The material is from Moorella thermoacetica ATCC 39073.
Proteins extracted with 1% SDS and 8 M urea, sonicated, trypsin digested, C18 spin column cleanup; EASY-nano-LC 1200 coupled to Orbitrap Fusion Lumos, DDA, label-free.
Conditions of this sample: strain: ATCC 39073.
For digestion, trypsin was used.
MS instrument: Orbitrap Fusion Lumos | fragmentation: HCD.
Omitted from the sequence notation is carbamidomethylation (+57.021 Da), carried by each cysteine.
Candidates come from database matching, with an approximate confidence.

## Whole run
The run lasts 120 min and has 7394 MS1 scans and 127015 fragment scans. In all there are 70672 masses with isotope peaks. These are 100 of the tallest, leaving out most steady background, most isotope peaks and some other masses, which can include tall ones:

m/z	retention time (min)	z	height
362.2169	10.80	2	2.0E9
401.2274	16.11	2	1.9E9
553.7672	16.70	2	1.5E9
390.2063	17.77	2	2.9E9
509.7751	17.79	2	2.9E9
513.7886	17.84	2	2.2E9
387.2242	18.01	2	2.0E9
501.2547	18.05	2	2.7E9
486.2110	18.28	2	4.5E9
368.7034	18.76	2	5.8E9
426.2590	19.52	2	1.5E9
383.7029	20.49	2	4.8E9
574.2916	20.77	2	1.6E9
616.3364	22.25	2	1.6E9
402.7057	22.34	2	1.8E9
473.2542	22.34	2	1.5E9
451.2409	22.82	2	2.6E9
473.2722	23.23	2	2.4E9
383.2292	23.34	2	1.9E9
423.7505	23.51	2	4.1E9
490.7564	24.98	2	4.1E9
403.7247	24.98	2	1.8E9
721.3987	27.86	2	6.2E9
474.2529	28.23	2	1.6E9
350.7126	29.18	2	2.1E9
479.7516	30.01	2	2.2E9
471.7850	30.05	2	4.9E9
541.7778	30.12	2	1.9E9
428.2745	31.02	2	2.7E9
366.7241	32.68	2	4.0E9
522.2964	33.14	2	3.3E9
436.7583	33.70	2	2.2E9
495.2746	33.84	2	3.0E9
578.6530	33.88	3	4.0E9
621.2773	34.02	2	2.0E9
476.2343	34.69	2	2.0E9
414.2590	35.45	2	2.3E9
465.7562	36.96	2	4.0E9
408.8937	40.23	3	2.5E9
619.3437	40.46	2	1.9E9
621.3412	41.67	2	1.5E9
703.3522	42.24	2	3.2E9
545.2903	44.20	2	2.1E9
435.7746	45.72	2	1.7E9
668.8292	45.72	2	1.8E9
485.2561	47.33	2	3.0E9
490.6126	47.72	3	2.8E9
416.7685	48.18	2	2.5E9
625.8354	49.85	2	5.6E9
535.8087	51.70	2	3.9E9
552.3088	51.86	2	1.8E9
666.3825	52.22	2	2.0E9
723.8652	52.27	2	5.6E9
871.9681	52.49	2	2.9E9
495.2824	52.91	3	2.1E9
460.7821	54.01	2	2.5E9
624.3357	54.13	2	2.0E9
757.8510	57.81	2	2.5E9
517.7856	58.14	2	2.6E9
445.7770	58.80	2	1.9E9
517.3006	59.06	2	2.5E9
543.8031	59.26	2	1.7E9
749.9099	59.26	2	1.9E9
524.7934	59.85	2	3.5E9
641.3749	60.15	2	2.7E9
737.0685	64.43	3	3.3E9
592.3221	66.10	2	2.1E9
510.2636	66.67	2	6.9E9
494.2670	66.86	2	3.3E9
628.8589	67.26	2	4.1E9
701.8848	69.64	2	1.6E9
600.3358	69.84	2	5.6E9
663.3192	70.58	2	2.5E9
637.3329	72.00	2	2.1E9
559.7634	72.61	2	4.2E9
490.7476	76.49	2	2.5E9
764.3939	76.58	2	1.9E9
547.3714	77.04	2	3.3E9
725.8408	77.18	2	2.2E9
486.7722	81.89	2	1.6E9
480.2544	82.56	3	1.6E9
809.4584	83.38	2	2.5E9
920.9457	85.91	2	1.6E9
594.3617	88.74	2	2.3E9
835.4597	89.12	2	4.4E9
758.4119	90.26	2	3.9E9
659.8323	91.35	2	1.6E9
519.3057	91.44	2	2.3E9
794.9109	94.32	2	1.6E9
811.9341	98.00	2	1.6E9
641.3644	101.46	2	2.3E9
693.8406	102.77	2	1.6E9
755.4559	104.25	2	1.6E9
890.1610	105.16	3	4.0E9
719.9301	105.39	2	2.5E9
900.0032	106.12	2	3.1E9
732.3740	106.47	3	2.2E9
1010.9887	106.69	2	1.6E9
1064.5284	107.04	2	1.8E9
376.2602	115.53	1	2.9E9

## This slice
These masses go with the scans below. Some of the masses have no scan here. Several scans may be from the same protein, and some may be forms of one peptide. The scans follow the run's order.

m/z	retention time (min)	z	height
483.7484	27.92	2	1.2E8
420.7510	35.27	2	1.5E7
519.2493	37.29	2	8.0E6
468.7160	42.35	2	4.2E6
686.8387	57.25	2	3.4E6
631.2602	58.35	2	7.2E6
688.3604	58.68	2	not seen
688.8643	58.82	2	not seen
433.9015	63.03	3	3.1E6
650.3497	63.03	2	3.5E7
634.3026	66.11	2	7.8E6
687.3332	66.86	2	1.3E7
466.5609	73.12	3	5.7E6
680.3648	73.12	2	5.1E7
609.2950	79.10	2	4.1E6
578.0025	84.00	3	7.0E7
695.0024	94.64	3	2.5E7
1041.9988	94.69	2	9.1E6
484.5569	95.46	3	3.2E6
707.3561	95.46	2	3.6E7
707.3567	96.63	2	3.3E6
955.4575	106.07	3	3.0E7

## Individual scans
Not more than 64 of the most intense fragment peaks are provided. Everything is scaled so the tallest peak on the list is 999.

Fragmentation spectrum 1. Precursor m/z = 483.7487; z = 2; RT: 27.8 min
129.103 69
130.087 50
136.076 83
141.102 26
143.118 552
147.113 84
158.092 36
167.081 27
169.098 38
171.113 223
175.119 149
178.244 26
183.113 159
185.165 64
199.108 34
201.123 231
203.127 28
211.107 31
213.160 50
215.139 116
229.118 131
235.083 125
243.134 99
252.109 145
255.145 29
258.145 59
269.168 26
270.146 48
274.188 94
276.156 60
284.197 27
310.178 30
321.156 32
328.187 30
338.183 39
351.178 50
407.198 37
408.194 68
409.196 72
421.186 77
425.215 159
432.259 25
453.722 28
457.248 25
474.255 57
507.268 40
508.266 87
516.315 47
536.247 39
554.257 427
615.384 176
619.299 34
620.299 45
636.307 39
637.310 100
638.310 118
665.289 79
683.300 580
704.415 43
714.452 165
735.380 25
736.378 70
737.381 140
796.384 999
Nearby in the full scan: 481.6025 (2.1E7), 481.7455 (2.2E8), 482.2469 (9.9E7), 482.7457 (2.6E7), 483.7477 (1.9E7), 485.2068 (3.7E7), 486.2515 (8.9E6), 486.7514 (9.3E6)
Top candidate: AVLEESYR
Chance of being right: 0.99
Competing matches: none
Peaks accounted for: 136.076 -> immonium Y, 143.118 -> a2, 158.092 -> y1-NH3, 171.113 -> b2, 175.119 -> y1, 185.165 -> int. VL-CO, 213.160 -> int. VL, 215.139 -> int. LE-CO, 243.134 -> int. LE, 284.197 -> b3, 321.156 -> y2-NH3, 338.183 -> y2, 425.215 -> y3, 536.247 -> y4-H2O, 554.257 -> y4, 665.289 -> y5-H2O, 683.300 -> y5, 796.384 -> y6

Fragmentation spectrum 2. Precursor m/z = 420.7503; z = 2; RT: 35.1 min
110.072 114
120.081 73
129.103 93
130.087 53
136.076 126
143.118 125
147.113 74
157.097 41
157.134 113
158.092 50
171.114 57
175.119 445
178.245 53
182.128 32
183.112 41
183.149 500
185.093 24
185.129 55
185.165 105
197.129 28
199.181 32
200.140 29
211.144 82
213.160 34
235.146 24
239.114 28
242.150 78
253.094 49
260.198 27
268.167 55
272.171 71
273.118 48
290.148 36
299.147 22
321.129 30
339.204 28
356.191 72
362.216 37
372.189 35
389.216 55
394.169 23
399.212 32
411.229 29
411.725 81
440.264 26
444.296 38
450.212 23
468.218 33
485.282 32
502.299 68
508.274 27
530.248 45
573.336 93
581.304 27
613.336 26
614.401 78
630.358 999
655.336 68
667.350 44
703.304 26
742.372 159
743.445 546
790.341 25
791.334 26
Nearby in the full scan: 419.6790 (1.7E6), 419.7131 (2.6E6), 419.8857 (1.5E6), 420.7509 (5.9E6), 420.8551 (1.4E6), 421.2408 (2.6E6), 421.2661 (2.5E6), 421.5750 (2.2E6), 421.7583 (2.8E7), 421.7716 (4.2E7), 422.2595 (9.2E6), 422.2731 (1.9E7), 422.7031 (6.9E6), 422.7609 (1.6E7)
Top candidate: PLGALVDR
Chance of being right: 0.99
Competing matches: none
Peaks accounted for: 143.118 -> int. LG-CO, 157.134 -> int. AL-CO, 158.092 -> y1-NH3, 171.114 -> int. LG, 175.119 -> y1, 183.149 -> a2, 185.129 -> int. AL, 185.165 -> int. LV-CO, 211.144 -> b2, 213.160 -> int. LV, 242.150 -> int. LGA, 268.167 -> b3, 273.118 -> y2-NH3, 290.148 -> y2, 339.204 -> b4, 372.189 -> y3-NH3, 389.216 -> y3, 502.299 -> y4, 573.336 -> y5, 613.336 -> y6-NH3, 630.358 -> y6, 743.445 -> y7

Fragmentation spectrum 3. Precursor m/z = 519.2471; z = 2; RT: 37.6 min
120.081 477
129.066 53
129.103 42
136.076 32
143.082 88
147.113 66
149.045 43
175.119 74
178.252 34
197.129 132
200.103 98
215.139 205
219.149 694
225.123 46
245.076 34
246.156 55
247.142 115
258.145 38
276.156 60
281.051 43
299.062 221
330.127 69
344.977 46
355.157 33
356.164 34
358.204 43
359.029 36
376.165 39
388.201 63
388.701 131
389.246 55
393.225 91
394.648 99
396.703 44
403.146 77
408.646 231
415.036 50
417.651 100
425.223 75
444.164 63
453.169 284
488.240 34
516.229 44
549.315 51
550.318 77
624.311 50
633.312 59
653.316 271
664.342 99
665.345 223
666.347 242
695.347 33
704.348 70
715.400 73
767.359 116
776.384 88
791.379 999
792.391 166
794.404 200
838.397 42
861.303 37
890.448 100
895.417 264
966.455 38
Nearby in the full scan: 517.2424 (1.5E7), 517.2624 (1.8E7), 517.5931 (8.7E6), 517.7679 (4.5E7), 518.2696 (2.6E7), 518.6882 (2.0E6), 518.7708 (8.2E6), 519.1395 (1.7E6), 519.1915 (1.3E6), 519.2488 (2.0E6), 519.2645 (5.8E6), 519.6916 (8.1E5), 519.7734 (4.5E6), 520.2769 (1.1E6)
Top candidate: GGQCIEFAR
Chance of being right: 0.65
Competing matches: none
Peaks accounted for: 120.081 -> immonium F, 175.119 -> y1, 246.156 -> y2, 393.225 -> y3, 403.146 -> b4, 516.229 -> b5

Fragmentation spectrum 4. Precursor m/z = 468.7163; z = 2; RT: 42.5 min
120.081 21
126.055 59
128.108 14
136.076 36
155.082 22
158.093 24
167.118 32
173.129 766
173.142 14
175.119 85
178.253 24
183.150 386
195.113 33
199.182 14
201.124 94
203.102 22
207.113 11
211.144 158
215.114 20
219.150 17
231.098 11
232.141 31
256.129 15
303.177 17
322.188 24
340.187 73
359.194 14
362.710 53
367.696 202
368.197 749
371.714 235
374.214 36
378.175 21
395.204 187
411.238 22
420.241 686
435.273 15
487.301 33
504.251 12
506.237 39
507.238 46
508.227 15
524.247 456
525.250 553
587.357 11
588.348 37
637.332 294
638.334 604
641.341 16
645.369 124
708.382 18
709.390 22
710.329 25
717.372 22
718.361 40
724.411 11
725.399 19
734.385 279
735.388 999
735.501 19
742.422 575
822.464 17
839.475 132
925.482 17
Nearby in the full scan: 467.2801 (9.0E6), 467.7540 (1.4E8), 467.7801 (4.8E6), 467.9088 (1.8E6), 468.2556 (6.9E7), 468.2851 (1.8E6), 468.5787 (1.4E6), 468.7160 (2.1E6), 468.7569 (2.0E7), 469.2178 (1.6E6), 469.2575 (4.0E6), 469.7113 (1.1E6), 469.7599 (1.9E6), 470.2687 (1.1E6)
Top candidate: EPDCLFR
Chance of being right: 0.45
Competing matches: none
Peaks accounted for: 120.081 -> immonium F, 158.093 -> y1-NH3, 175.119 -> y1, 322.188 -> y2, 435.273 -> y3, 710.329 -> y5

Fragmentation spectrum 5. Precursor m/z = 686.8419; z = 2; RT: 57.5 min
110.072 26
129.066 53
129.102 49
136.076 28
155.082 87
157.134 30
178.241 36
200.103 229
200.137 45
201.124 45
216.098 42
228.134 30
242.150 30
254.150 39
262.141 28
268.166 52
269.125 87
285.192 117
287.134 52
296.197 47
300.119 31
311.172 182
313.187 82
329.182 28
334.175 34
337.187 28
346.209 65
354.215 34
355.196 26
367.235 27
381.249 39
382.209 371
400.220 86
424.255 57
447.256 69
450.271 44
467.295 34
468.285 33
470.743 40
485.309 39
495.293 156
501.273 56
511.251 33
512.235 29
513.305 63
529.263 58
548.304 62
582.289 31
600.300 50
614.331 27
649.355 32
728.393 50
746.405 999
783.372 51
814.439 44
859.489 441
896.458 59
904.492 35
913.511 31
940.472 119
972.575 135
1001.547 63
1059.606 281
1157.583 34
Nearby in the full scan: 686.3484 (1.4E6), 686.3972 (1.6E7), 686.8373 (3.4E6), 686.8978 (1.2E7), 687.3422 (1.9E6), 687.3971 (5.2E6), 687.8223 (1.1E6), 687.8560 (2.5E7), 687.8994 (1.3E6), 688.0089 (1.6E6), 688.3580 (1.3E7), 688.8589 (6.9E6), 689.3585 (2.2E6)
Top candidate: TNGGFITAVSYKD
Chance of being right: 0.40
Competing matches: none
Peaks accounted for: 136.076 -> immonium Y, 216.098 -> b2, 262.141 -> y2, 512.235 -> y4, 1157.583 -> y11
Likely also present: AGALSIIPTTTGAAK, 2+, precursor 686.40. Ions: 129.066 -> b2, 200.103 -> b3, 313.187 -> b4, 346.209 -> y4, 400.220 -> b5, 447.256 -> y5, 513.305 -> b6, 548.304 -> y6, 649.355 -> y7, 746.405 -> y8, 859.489 -> y9, 972.575 -> y10, 1059.606 -> y11

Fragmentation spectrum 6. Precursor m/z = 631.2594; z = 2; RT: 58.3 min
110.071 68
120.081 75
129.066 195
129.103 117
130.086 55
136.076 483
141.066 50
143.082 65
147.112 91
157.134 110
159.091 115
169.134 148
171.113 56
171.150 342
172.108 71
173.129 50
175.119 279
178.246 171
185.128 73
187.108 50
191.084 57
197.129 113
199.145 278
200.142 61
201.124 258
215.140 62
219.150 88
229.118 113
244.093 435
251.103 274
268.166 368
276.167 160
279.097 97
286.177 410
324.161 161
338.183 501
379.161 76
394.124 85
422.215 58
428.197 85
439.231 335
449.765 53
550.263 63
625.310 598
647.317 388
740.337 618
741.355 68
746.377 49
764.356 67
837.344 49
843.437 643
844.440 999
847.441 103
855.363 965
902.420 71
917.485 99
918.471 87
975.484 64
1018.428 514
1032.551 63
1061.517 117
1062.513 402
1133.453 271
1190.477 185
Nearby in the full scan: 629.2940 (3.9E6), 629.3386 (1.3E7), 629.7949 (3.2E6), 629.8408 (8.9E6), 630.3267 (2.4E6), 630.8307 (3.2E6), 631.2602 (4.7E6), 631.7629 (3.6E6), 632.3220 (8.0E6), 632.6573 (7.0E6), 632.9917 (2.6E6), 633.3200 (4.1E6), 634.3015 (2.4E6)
Top candidate: AGDYDDWYTR
Chance of being right: 0.99
Competing matches: none
Peaks accounted for: 129.066 -> b2, 136.076 -> immonium Y, 159.091 -> immonium W, 175.119 -> y1, 244.093 -> b3, 276.167 -> y2, 394.124 -> int. DYD, 439.231 -> y3, 625.310 -> y4, 740.337 -> y5, 855.363 -> y6, 1018.428 -> y7, 1133.453 -> y8, 1190.477 -> y9

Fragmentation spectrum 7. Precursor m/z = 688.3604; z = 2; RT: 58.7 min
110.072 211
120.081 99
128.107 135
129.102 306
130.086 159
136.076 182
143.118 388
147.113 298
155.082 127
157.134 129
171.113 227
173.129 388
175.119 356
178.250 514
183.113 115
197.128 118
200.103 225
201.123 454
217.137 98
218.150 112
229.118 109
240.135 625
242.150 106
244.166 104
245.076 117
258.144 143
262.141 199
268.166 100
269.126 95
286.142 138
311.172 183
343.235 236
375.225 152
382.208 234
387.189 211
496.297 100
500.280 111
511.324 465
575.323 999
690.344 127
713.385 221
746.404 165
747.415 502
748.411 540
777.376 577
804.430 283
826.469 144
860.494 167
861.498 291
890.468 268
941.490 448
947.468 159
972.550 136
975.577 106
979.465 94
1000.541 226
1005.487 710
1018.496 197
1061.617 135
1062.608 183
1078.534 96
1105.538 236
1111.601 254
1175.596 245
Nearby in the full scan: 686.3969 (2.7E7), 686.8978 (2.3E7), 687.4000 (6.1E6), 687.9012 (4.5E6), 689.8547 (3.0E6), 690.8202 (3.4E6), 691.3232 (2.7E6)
Top candidate: VTGIDISDPM[+15.9949]LAK
Chance of being right: 0.99
Competing matches: none
Peaks accounted for: 129.102 -> y1-H2O, 130.086 -> y1-NH3, 147.113 -> y1, 173.129 -> a2, 183.113 -> b2-H2O, 201.123 -> b2, 218.150 -> y2, 240.135 -> b3-H2O, 258.144 -> b3, 286.142 -> int. GID, 387.189 -> int. TGID, 511.324 -> y5-CH4SO, 575.323 -> y5, 690.344 -> y6, 713.385 -> y7-CH4SO, 777.376 -> y7, 826.469 -> y8-CH4SO, 890.468 -> y8, 941.490 -> y9-CH4SO, 1005.487 -> y9, 1111.601 -> y11-CH4SO, 1175.596 -> y11

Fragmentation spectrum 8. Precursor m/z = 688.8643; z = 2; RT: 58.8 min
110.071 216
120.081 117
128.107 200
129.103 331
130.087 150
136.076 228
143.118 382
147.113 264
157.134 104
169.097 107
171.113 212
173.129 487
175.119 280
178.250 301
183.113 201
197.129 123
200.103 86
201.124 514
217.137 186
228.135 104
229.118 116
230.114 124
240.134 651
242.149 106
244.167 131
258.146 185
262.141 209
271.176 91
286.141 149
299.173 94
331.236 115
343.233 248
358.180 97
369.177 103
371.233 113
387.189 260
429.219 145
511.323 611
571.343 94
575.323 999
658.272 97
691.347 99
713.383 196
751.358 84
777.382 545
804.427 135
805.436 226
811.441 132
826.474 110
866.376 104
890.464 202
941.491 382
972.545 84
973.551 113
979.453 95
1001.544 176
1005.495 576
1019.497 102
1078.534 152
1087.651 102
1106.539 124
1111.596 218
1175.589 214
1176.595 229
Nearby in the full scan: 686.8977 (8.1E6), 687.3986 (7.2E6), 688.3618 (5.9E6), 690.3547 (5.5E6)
Top candidate: VTGIDISDPM[+15.9949]LAK picked at isotope +1
Chance of being right: 0.99
Competing matches: none
Peaks accounted for: 129.103 -> y1-H2O, 130.087 -> y1-NH3, 147.113 -> y1, 173.129 -> a2, 183.113 -> b2-H2O, 201.124 -> b2, 240.134 -> b3-H2O, 258.146 -> b3, 286.141 -> int. GID, 331.236 -> y3, 343.233 -> a4, 358.180 -> int. PM[+15.9949]L, 371.233 -> b4, 387.189 -> int. TGID, 429.219 -> int. PM[+15.9949]LA, 511.323 -> y5-CH4SO, 575.323 -> y5, 713.383 -> y7-CH4SO, 777.382 -> y7, 826.474 -> y8-CH4SO, 890.464 -> y8, 941.491 -> y9-CH4SO, 1005.495 -> y9, 1111.596 -> y11-CH4SO, 1175.589 -> y11, 1176.595 -> y11 iso1

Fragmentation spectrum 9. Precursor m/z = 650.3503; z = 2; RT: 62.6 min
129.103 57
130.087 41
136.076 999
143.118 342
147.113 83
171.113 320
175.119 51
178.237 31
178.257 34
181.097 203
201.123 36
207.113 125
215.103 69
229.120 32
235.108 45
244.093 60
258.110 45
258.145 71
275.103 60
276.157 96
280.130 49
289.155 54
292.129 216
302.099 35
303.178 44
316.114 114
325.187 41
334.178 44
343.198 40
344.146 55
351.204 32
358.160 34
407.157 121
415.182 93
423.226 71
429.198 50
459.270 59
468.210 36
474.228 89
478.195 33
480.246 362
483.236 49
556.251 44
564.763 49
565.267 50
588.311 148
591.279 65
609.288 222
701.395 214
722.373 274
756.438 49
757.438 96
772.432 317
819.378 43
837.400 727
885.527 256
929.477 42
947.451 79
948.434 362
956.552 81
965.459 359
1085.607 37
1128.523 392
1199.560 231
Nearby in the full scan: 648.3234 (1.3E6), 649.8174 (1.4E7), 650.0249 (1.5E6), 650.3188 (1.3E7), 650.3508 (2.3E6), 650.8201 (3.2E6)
Top candidate: VDEALAIEAAAAR
Chance of being right: 0.99
Competing matches: none
Peaks accounted for: 175.119 -> y1, 215.103 -> b2, 344.146 -> b3, 351.204 -> y7 2+, 415.182 -> b4, 459.270 -> y5, 588.311 -> y6, 701.395 -> y7, 772.432 -> y8, 885.527 -> y9, 956.552 -> y10, 1085.607 -> y11

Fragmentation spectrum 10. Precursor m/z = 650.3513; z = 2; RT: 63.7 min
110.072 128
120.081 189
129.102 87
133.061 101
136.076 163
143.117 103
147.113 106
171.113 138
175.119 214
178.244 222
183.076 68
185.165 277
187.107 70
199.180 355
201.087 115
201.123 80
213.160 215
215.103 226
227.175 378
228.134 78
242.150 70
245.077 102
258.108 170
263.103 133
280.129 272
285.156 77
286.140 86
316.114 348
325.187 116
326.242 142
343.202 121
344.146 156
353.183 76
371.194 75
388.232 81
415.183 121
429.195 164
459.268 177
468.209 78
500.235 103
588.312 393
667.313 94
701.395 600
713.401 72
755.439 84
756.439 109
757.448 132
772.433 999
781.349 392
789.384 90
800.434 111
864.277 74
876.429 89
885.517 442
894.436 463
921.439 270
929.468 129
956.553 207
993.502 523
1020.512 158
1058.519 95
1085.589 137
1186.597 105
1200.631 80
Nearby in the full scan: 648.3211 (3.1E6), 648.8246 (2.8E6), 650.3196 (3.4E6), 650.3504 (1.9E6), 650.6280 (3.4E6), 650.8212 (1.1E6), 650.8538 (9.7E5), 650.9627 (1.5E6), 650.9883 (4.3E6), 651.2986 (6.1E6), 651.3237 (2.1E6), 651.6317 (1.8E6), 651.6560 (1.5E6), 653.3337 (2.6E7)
The same precursor as scan 9. Shared peaks include that scan's y1, y5, y6, y7, y8, y9, y10 and y11.
Top candidate: VDEALAIEAAAAR
Chance of being right: 0.99
Competing matches: none
Peaks accounted for: 175.119 -> y1, 187.107 -> a2, 215.103 -> b2, 285.156 -> int. AAAA, 316.114 -> int. DEA, 344.146 -> b3, 388.232 -> y4, 415.183 -> b4, 459.268 -> y5, 588.312 -> y6, 701.395 -> y7, 772.433 -> y8, 885.517 -> y9, 956.553 -> y10, 1085.589 -> y11, 1200.631 -> y12

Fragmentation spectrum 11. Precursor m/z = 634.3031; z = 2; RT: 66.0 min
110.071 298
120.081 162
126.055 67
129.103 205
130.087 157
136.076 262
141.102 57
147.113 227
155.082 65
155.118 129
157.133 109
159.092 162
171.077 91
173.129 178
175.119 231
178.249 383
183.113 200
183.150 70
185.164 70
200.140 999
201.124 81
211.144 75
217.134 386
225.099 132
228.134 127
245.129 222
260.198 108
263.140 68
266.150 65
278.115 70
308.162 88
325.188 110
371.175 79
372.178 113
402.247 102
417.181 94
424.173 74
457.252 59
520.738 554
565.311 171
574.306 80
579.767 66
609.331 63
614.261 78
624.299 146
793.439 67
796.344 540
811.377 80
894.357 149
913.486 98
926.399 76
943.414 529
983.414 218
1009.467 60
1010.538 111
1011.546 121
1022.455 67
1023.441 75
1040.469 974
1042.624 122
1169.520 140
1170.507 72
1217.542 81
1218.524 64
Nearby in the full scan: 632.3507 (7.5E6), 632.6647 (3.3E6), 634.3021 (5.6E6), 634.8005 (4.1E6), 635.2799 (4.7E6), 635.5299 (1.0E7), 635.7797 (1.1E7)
Top candidate: NLPFGDNTFDK
Chance of being right: 0.99
Competing matches: none
Peaks accounted for: 120.081 -> immonium F, 129.103 -> y1-H2O, 130.087 -> y1-NH3, 147.113 -> y1, 183.150 -> int. LP-CO, 200.140 -> a2, 211.144 -> int. LP, 217.134 -> int. PF-CO, 228.134 -> b2, 245.129 -> int. PF, 308.162 -> b3-NH3, 325.188 -> b3, 520.738 -> y9 2+, 624.299 -> y5, 796.344 -> y7, 943.414 -> y8, 1022.455 -> y9-H2O, 1023.441 -> y9-NH3, 1040.469 -> y9

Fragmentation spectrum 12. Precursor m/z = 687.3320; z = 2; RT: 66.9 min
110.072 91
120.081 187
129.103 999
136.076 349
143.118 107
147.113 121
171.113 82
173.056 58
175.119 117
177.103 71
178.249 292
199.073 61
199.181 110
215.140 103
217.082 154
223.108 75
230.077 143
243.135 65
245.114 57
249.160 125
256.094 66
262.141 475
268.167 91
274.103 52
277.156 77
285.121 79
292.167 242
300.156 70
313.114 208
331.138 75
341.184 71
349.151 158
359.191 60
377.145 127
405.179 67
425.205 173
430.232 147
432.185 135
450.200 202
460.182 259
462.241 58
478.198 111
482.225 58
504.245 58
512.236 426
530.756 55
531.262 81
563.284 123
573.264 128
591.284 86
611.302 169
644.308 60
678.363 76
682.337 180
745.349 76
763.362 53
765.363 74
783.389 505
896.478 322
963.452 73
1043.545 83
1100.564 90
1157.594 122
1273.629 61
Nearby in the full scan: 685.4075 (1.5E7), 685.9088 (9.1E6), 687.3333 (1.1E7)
Top candidate: TN[+0.9840]GGFITAVSYKD
Chance of being right: 0.98
Competing matches: none
Peaks accounted for: 120.081 -> immonium F, 136.076 -> immonium Y, 143.118 -> int. AV-CO, 171.113 -> int. AV, 173.056 -> int. N[+0.9840]G, 199.073 -> b2-H2O, 215.140 -> int. IT, 217.082 -> b2, 230.077 -> int. N[+0.9840]GG, 245.114 -> y2-NH3, 256.094 -> b3-H2O, 262.141 -> y2, 274.103 -> b3, 292.167 -> int. YK, 313.114 -> b4-H2O, 359.191 -> int. TAVS, 377.145 -> int. N[+0.9840]GGF, 425.205 -> y3, 450.200 -> a5, 460.182 -> b5-H2O, 478.198 -> b5, 512.236 -> y4, 563.284 -> a6, 573.264 -> b6-H2O, 591.284 -> b6, 611.302 -> y5, 682.337 -> y6, 745.349 -> b8-H2O, 763.362 -> b8, 783.389 -> y7, 896.478 -> y8, 1043.545 -> y9, 1100.564 -> y10, 1157.594 -> y11

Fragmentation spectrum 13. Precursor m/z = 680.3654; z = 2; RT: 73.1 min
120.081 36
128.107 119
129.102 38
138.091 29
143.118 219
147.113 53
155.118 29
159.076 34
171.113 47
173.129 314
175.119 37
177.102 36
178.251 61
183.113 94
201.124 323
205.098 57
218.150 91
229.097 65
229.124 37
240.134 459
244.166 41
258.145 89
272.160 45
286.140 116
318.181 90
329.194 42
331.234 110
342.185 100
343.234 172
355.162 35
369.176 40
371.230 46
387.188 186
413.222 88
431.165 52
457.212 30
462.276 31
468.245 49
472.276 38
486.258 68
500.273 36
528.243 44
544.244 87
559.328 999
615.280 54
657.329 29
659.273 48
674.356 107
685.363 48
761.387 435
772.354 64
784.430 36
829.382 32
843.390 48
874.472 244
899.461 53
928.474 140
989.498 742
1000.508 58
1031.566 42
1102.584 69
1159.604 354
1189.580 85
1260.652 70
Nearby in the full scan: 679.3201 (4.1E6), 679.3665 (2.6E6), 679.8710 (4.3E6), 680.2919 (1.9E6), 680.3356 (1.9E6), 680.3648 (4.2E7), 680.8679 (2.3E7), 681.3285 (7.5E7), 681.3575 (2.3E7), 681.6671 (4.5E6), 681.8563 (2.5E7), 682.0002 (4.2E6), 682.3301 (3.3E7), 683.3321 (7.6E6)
Compared with scan 7, this peptide measures about 15.99 Da lighter. Recurring here: that scan's b2, b3, y1 and y2. Moved by the same mass: scan 7's y5 to 559.328, y6 to 674.356, y7 to 761.387, y8 to 874.472, y9 to 989.498.
Top candidate: VTGIDISDPMLAK
Chance of being right: 0.99
Competing matches: none
Peaks accounted for: 129.102 -> y1-H2O, 143.118 -> int. GI-CO, 147.113 -> y1, 159.076 -> int. TG, 171.113 -> int. GI, 173.129 -> a2, 183.113 -> b2-H2O, 201.124 -> b2, 218.150 -> y2, 240.134 -> b3-H2O, 258.145 -> b3, 272.160 -> int. TGI, 286.140 -> int. GID, 331.234 -> y3, 342.185 -> int. PML, 343.234 -> a4, 371.230 -> b4, 387.188 -> int. TGID, 413.222 -> int. PMLA, 457.212 -> int. DPML, 462.276 -> y4, 468.245 -> b5-H2O, 486.258 -> b5, 559.328 -> y5, 657.329 -> y6-NH3, 674.356 -> y6, 761.387 -> y7, 874.472 -> y8, 989.498 -> y9, 1102.584 -> y10, 1159.604 -> y11, 1260.652 -> y12

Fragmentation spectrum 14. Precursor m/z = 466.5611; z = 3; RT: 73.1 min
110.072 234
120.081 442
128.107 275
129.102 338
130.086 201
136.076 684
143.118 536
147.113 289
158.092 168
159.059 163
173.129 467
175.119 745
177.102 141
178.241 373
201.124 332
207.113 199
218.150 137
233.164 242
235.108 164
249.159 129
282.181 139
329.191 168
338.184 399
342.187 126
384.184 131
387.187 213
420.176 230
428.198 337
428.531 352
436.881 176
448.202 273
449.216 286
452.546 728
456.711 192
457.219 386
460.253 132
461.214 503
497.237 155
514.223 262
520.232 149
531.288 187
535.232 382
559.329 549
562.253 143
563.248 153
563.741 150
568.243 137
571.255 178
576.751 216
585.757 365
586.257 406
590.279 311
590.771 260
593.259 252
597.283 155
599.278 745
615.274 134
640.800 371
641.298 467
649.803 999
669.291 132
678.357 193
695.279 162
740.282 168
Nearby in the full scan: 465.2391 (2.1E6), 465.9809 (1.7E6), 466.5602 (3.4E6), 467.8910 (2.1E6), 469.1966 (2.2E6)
Compared with scan 13, the neutral mass is about 37.95 Da heavier. Shared peaks include that scan's b2, y1, y2 and y5.
Top candidate: VTGIDISDPMLAK and a calcium ion in place of two protons (+37.947 Da), position not fixed by the fragments
Chance of being right: 0.90
Competing matches: none
Peaks accounted for: 129.102 -> y1-H2O, 130.086 -> y1-NH3, 147.113 -> y1, 173.129 -> a2, 201.124 -> b2, 218.150 -> y2, 342.187 -> int. PML, 387.187 -> int. TGID, 448.202 -> y8-NH3 2+, 456.711 -> y8 2+, 514.223 -> y9 2+, 559.329 -> y5, 562.253 -> y10-NH3 2+, 590.279 -> y11-H2O 2+, 590.771 -> y11-NH3 2+, 599.278 -> y11 2+, 640.800 -> y12-H2O 2+, 641.298 -> y12-H2O 2+ iso1, 649.803 -> y12 2+, 695.279 -> y6-NH3

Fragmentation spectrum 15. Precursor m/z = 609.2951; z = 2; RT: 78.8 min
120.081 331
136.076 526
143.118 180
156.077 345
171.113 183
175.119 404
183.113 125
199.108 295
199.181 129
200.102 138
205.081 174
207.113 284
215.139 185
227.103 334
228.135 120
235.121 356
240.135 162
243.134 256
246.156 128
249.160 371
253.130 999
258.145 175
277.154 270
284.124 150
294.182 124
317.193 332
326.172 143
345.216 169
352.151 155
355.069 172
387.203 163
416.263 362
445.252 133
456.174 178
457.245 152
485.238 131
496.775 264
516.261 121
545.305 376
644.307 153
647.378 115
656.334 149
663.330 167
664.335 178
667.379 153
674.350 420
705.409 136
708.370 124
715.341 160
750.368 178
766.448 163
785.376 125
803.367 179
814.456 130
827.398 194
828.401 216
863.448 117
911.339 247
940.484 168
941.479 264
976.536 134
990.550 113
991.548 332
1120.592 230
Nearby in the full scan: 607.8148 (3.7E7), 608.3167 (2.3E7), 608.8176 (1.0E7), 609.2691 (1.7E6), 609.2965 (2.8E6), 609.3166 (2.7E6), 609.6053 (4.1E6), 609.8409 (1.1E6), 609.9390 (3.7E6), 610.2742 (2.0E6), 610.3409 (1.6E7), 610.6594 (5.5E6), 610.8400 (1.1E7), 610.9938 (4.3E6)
Top candidate: EPIYAYLDPH
Chance of being right: 0.99
Competing matches: none
Peaks accounted for: 136.076 -> immonium Y, 156.077 -> y1, 199.108 -> a2, 227.103 -> b2, 235.121 -> y2-H2O, 253.130 -> y2, 326.172 -> int. LDP, 485.238 -> b4-H2O, 644.307 -> y5, 715.341 -> y6

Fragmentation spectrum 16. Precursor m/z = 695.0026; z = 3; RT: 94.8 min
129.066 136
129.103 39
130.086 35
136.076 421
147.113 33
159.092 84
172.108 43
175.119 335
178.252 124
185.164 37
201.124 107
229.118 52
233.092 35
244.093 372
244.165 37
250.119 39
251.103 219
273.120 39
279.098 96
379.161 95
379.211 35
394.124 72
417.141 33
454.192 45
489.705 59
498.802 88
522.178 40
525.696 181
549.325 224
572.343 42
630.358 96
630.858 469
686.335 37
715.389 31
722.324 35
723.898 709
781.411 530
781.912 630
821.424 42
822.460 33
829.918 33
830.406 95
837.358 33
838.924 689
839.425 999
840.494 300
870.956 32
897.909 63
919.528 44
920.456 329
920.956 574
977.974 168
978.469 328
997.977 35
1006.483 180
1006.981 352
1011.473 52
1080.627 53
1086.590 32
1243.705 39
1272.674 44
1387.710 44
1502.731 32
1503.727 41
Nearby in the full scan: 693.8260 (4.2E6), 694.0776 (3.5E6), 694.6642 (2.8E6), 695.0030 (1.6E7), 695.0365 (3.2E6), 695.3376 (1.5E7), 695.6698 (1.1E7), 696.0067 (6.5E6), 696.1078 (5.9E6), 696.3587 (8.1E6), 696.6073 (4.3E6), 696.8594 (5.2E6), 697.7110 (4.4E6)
Compared with scan 6, this peptide measures about 821.48 Da heavier. The peaks in common include scan 6's b2, b3 and y1.
Top candidate: AGDYDDWYTRPLGALVDR
Chance of being right: 0.99
Competing matches: none
Peaks accounted for: 129.066 -> b2, 136.076 -> immonium Y, 159.092 -> immonium W, 175.119 -> y1, 244.093 -> b3, 251.103 -> int. DY-CO, 273.120 -> y2-NH3, 279.098 -> int. DY, 394.124 -> int. DYD, 417.141 -> int. DDW, 498.802 -> y9 2+, 522.178 -> b5, 549.325 -> y10 2+, 630.358 -> y6, 630.858 -> y11 2+, 715.389 -> y12-NH3 2+, 723.898 -> y12 2+, 781.411 -> y13 2+, 781.912 -> y13 2+ iso1, 829.918 -> y14-H2O 2+, 830.406 -> y14-NH3 2+, 838.924 -> y14 2+, 839.425 -> y14 2+ iso1, 840.494 -> y8, 920.456 -> y15 2+, 920.956 -> y15 2+ iso1, 977.974 -> y16 2+, 978.469 -> y16 2+ iso1, 1006.483 -> y17 2+, 1006.981 -> y17 2+ iso1, 1080.627 -> y10-NH3

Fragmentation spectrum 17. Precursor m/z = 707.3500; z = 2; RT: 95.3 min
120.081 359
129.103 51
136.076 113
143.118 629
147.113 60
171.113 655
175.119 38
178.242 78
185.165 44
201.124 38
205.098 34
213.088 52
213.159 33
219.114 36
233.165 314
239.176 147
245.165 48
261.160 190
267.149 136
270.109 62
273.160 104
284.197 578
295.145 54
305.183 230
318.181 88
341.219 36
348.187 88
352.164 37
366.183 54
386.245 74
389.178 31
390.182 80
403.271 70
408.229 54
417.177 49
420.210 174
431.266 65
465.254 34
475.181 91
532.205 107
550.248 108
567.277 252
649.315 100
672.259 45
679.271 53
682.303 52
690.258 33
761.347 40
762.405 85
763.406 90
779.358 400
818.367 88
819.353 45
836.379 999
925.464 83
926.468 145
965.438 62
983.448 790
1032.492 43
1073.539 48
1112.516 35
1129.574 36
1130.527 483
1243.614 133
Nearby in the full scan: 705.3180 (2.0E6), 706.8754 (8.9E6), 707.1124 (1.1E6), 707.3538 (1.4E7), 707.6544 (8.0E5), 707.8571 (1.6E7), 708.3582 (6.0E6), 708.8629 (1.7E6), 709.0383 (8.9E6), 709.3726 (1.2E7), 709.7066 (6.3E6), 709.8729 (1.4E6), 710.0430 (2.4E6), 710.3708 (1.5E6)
Top candidate: AVLFFGPDFDGTK
Chance of being right: 0.90
Competing matches: none
Peaks accounted for: 120.081 -> immonium F, 129.103 -> y1-H2O, 143.118 -> a2, 147.113 -> y1, 171.113 -> b2, 185.165 -> int. VL-CO, 205.098 -> int. FG, 213.088 -> int. PD, 213.159 -> int. VL, 233.165 -> int. LF-CO, 261.160 -> int. LF, 267.149 -> int. FF-CO, 270.109 -> int. GPD, 284.197 -> b3, 295.145 -> int. FF, 305.183 -> y3, 352.164 -> int. FFG, 390.182 -> y7 2+, 403.271 -> a4, 408.229 -> int. LFF, 417.177 -> int. FGPD, 420.210 -> y4, 431.266 -> b4, 475.181 -> int. PDFD, 532.205 -> int. PDFDG, 550.248 -> y5-NH3, 567.277 -> y5, 682.303 -> y6, 761.347 -> y7-H2O, 779.358 -> y7, 818.367 -> y8-H2O, 819.353 -> y8-NH3, 836.379 -> y8, 965.438 -> y9-H2O, 983.448 -> y9, 1112.516 -> y10-H2O, 1130.527 -> y10

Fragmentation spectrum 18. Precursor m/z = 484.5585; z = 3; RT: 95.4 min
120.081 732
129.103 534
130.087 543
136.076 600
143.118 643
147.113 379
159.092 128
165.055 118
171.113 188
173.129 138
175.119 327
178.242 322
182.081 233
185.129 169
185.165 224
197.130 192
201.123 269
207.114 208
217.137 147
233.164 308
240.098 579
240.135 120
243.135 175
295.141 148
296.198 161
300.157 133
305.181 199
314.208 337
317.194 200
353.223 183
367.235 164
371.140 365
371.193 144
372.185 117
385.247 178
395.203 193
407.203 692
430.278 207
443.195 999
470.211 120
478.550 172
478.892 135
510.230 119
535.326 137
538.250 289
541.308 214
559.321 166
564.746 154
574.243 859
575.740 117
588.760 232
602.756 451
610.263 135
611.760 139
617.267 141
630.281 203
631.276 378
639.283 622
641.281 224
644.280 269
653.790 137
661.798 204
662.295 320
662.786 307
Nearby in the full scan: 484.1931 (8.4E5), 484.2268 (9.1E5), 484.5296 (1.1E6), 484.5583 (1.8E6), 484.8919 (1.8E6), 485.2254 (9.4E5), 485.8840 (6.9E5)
Top candidate: no reliable match

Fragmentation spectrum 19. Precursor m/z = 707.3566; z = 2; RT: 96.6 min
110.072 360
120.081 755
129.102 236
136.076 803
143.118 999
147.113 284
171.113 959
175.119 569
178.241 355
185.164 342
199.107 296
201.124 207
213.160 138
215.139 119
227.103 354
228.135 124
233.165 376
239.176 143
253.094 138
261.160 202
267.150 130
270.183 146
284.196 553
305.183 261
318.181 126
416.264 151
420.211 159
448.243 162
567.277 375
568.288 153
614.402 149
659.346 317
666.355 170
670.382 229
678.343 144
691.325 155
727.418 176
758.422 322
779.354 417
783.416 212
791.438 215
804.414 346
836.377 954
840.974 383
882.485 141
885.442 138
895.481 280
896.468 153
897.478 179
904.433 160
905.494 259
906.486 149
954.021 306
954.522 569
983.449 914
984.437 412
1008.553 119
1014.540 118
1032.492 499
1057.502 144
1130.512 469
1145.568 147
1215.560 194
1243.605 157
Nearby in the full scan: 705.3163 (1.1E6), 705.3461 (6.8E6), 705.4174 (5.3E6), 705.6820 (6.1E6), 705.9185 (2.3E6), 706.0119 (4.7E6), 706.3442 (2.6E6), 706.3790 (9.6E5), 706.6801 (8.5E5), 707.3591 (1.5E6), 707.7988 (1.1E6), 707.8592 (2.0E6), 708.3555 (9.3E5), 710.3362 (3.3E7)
Same precursor as scan 17. Recurring here: scan 17's y1, y3, y4, y5, y7, y8, y9 and y10.
Top candidate: AVLFFGPDFDGTK
Chance of being right: 0.99
Competing matches: none
Peaks accounted for: 120.081 -> immonium F, 129.102 -> y1-H2O, 143.118 -> a2, 147.113 -> y1, 171.113 -> b2, 284.196 -> b3, 305.183 -> y3, 420.211 -> y4, 567.277 -> y5, 779.354 -> y7, 836.377 -> y8, 983.449 -> y9, 1130.512 -> y10, 1243.605 -> y11

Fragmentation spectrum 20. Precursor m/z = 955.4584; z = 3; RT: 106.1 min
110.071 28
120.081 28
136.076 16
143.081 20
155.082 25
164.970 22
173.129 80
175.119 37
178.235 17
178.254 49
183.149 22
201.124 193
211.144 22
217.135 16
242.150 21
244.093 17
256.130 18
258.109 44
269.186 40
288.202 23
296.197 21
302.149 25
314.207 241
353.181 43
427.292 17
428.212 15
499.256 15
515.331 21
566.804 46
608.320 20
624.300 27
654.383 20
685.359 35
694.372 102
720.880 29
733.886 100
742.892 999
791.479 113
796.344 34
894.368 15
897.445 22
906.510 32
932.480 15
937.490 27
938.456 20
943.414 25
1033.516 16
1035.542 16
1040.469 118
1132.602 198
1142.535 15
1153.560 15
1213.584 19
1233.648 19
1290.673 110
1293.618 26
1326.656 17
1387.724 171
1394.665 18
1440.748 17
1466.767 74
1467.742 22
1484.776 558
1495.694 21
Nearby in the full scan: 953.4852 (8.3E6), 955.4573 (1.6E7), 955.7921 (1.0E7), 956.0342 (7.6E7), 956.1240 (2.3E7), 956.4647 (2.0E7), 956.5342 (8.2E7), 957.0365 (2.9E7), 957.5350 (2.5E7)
Relative to scan 11, the neutral mass is about 1596.76 Da heavier. The peaks in common include that scan's y5, y7, y8 and y9.
Top candidate: AADAGLAIEFLHADAMNLPFGDNTFDK
Chance of being right: 0.90
Competing matches: none
Peaks accounted for: 110.071 -> immonium H, 120.081 -> immonium F, 143.081 -> b2, 258.109 -> b3, 499.256 -> b6, 624.300 -> y5, 796.344 -> y7, 943.414 -> y8, 1040.469 -> y9, 1153.560 -> y10, 1293.618 -> b25-NH3 2+

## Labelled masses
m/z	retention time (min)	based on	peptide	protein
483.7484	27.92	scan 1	AVLEESYR	UbiE/COQ5 methyltransferase (Q2RJ99)
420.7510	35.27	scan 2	PLGALVDR	UbiE/COQ5 methyltransferase (Q2RJ99)
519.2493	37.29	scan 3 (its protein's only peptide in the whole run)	GGQCIEFAR (uncertain)	dpnA, if the peptide is right (rests on one peptide)
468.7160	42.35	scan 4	EPDCLFR (only a guess)	UbiE/COQ5 methyltransferase (Q2RJ99), if the peptide is right
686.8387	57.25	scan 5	TNGGFITAVSYKD (only a guess)	UbiE/COQ5 methyltransferase (Q2RJ99), if the peptide is right
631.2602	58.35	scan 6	AGDYDDWYTR	UbiE/COQ5 methyltransferase (Q2RJ99)
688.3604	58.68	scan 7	VTGIDISDPM[+15.9949]LAK	UbiE/COQ5 methyltransferase (Q2RJ99)
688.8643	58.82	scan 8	VTGIDISDPM[+15.9949]LAK picked at isotope +1	UbiE/COQ5 methyltransferase (Q2RJ99)
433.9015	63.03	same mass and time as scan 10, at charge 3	VDEALAIEAAAAR	UbiE/COQ5 methyltransferase (Q2RJ99)
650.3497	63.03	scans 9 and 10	VDEALAIEAAAAR	UbiE/COQ5 methyltransferase (Q2RJ99)
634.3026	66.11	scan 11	NLPFGDNTFDK	UbiE/COQ5 methyltransferase (Q2RJ99)
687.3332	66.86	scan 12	TN[+0.9840]GGFITAVSYKD	UbiE/COQ5 methyltransferase (Q2RJ99)
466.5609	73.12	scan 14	VTGIDISDPMLAK with a calcium ion in place of two protons (+37.947 Da) (unlocalised)	UbiE/COQ5 methyltransferase (Q2RJ99)
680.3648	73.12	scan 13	VTGIDISDPMLAK	UbiE/COQ5 methyltransferase (Q2RJ99)
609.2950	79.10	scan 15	EPIYAYLDPH	UbiE/COQ5 methyltransferase (Q2RJ99)
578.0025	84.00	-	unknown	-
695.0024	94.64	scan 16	AGDYDDWYTRPLGALVDR	UbiE/COQ5 methyltransferase (Q2RJ99)
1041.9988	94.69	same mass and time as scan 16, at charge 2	AGDYDDWYTRPLGALVDR	UbiE/COQ5 methyltransferase (Q2RJ99)
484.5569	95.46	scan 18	unknown	-
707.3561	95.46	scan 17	AVLFFGPDFDGTK	UbiE/COQ5 methyltransferase (Q2RJ99)
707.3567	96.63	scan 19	AVLFFGPDFDGTK	UbiE/COQ5 methyltransferase (Q2RJ99)
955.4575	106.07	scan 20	AADAGLAIEFLHADAMNLPFGDNTFDK	UbiE/COQ5 methyltransferase (Q2RJ99)

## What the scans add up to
- Scans 1, 2, 6, 7, 8, 9, 10, 11, 12, 13, 14, 15, 16, 17, 19 and 20: 11 peptides of UbiE/COQ5 methyltransferase (Moth_1176, Q2RJ99). These scans cover residues 9-26, 30-39, 65-77, 82-108, 123-130, 189-214 and 218-230 of its 230 residues. Scans 4 and 5 may belong here too.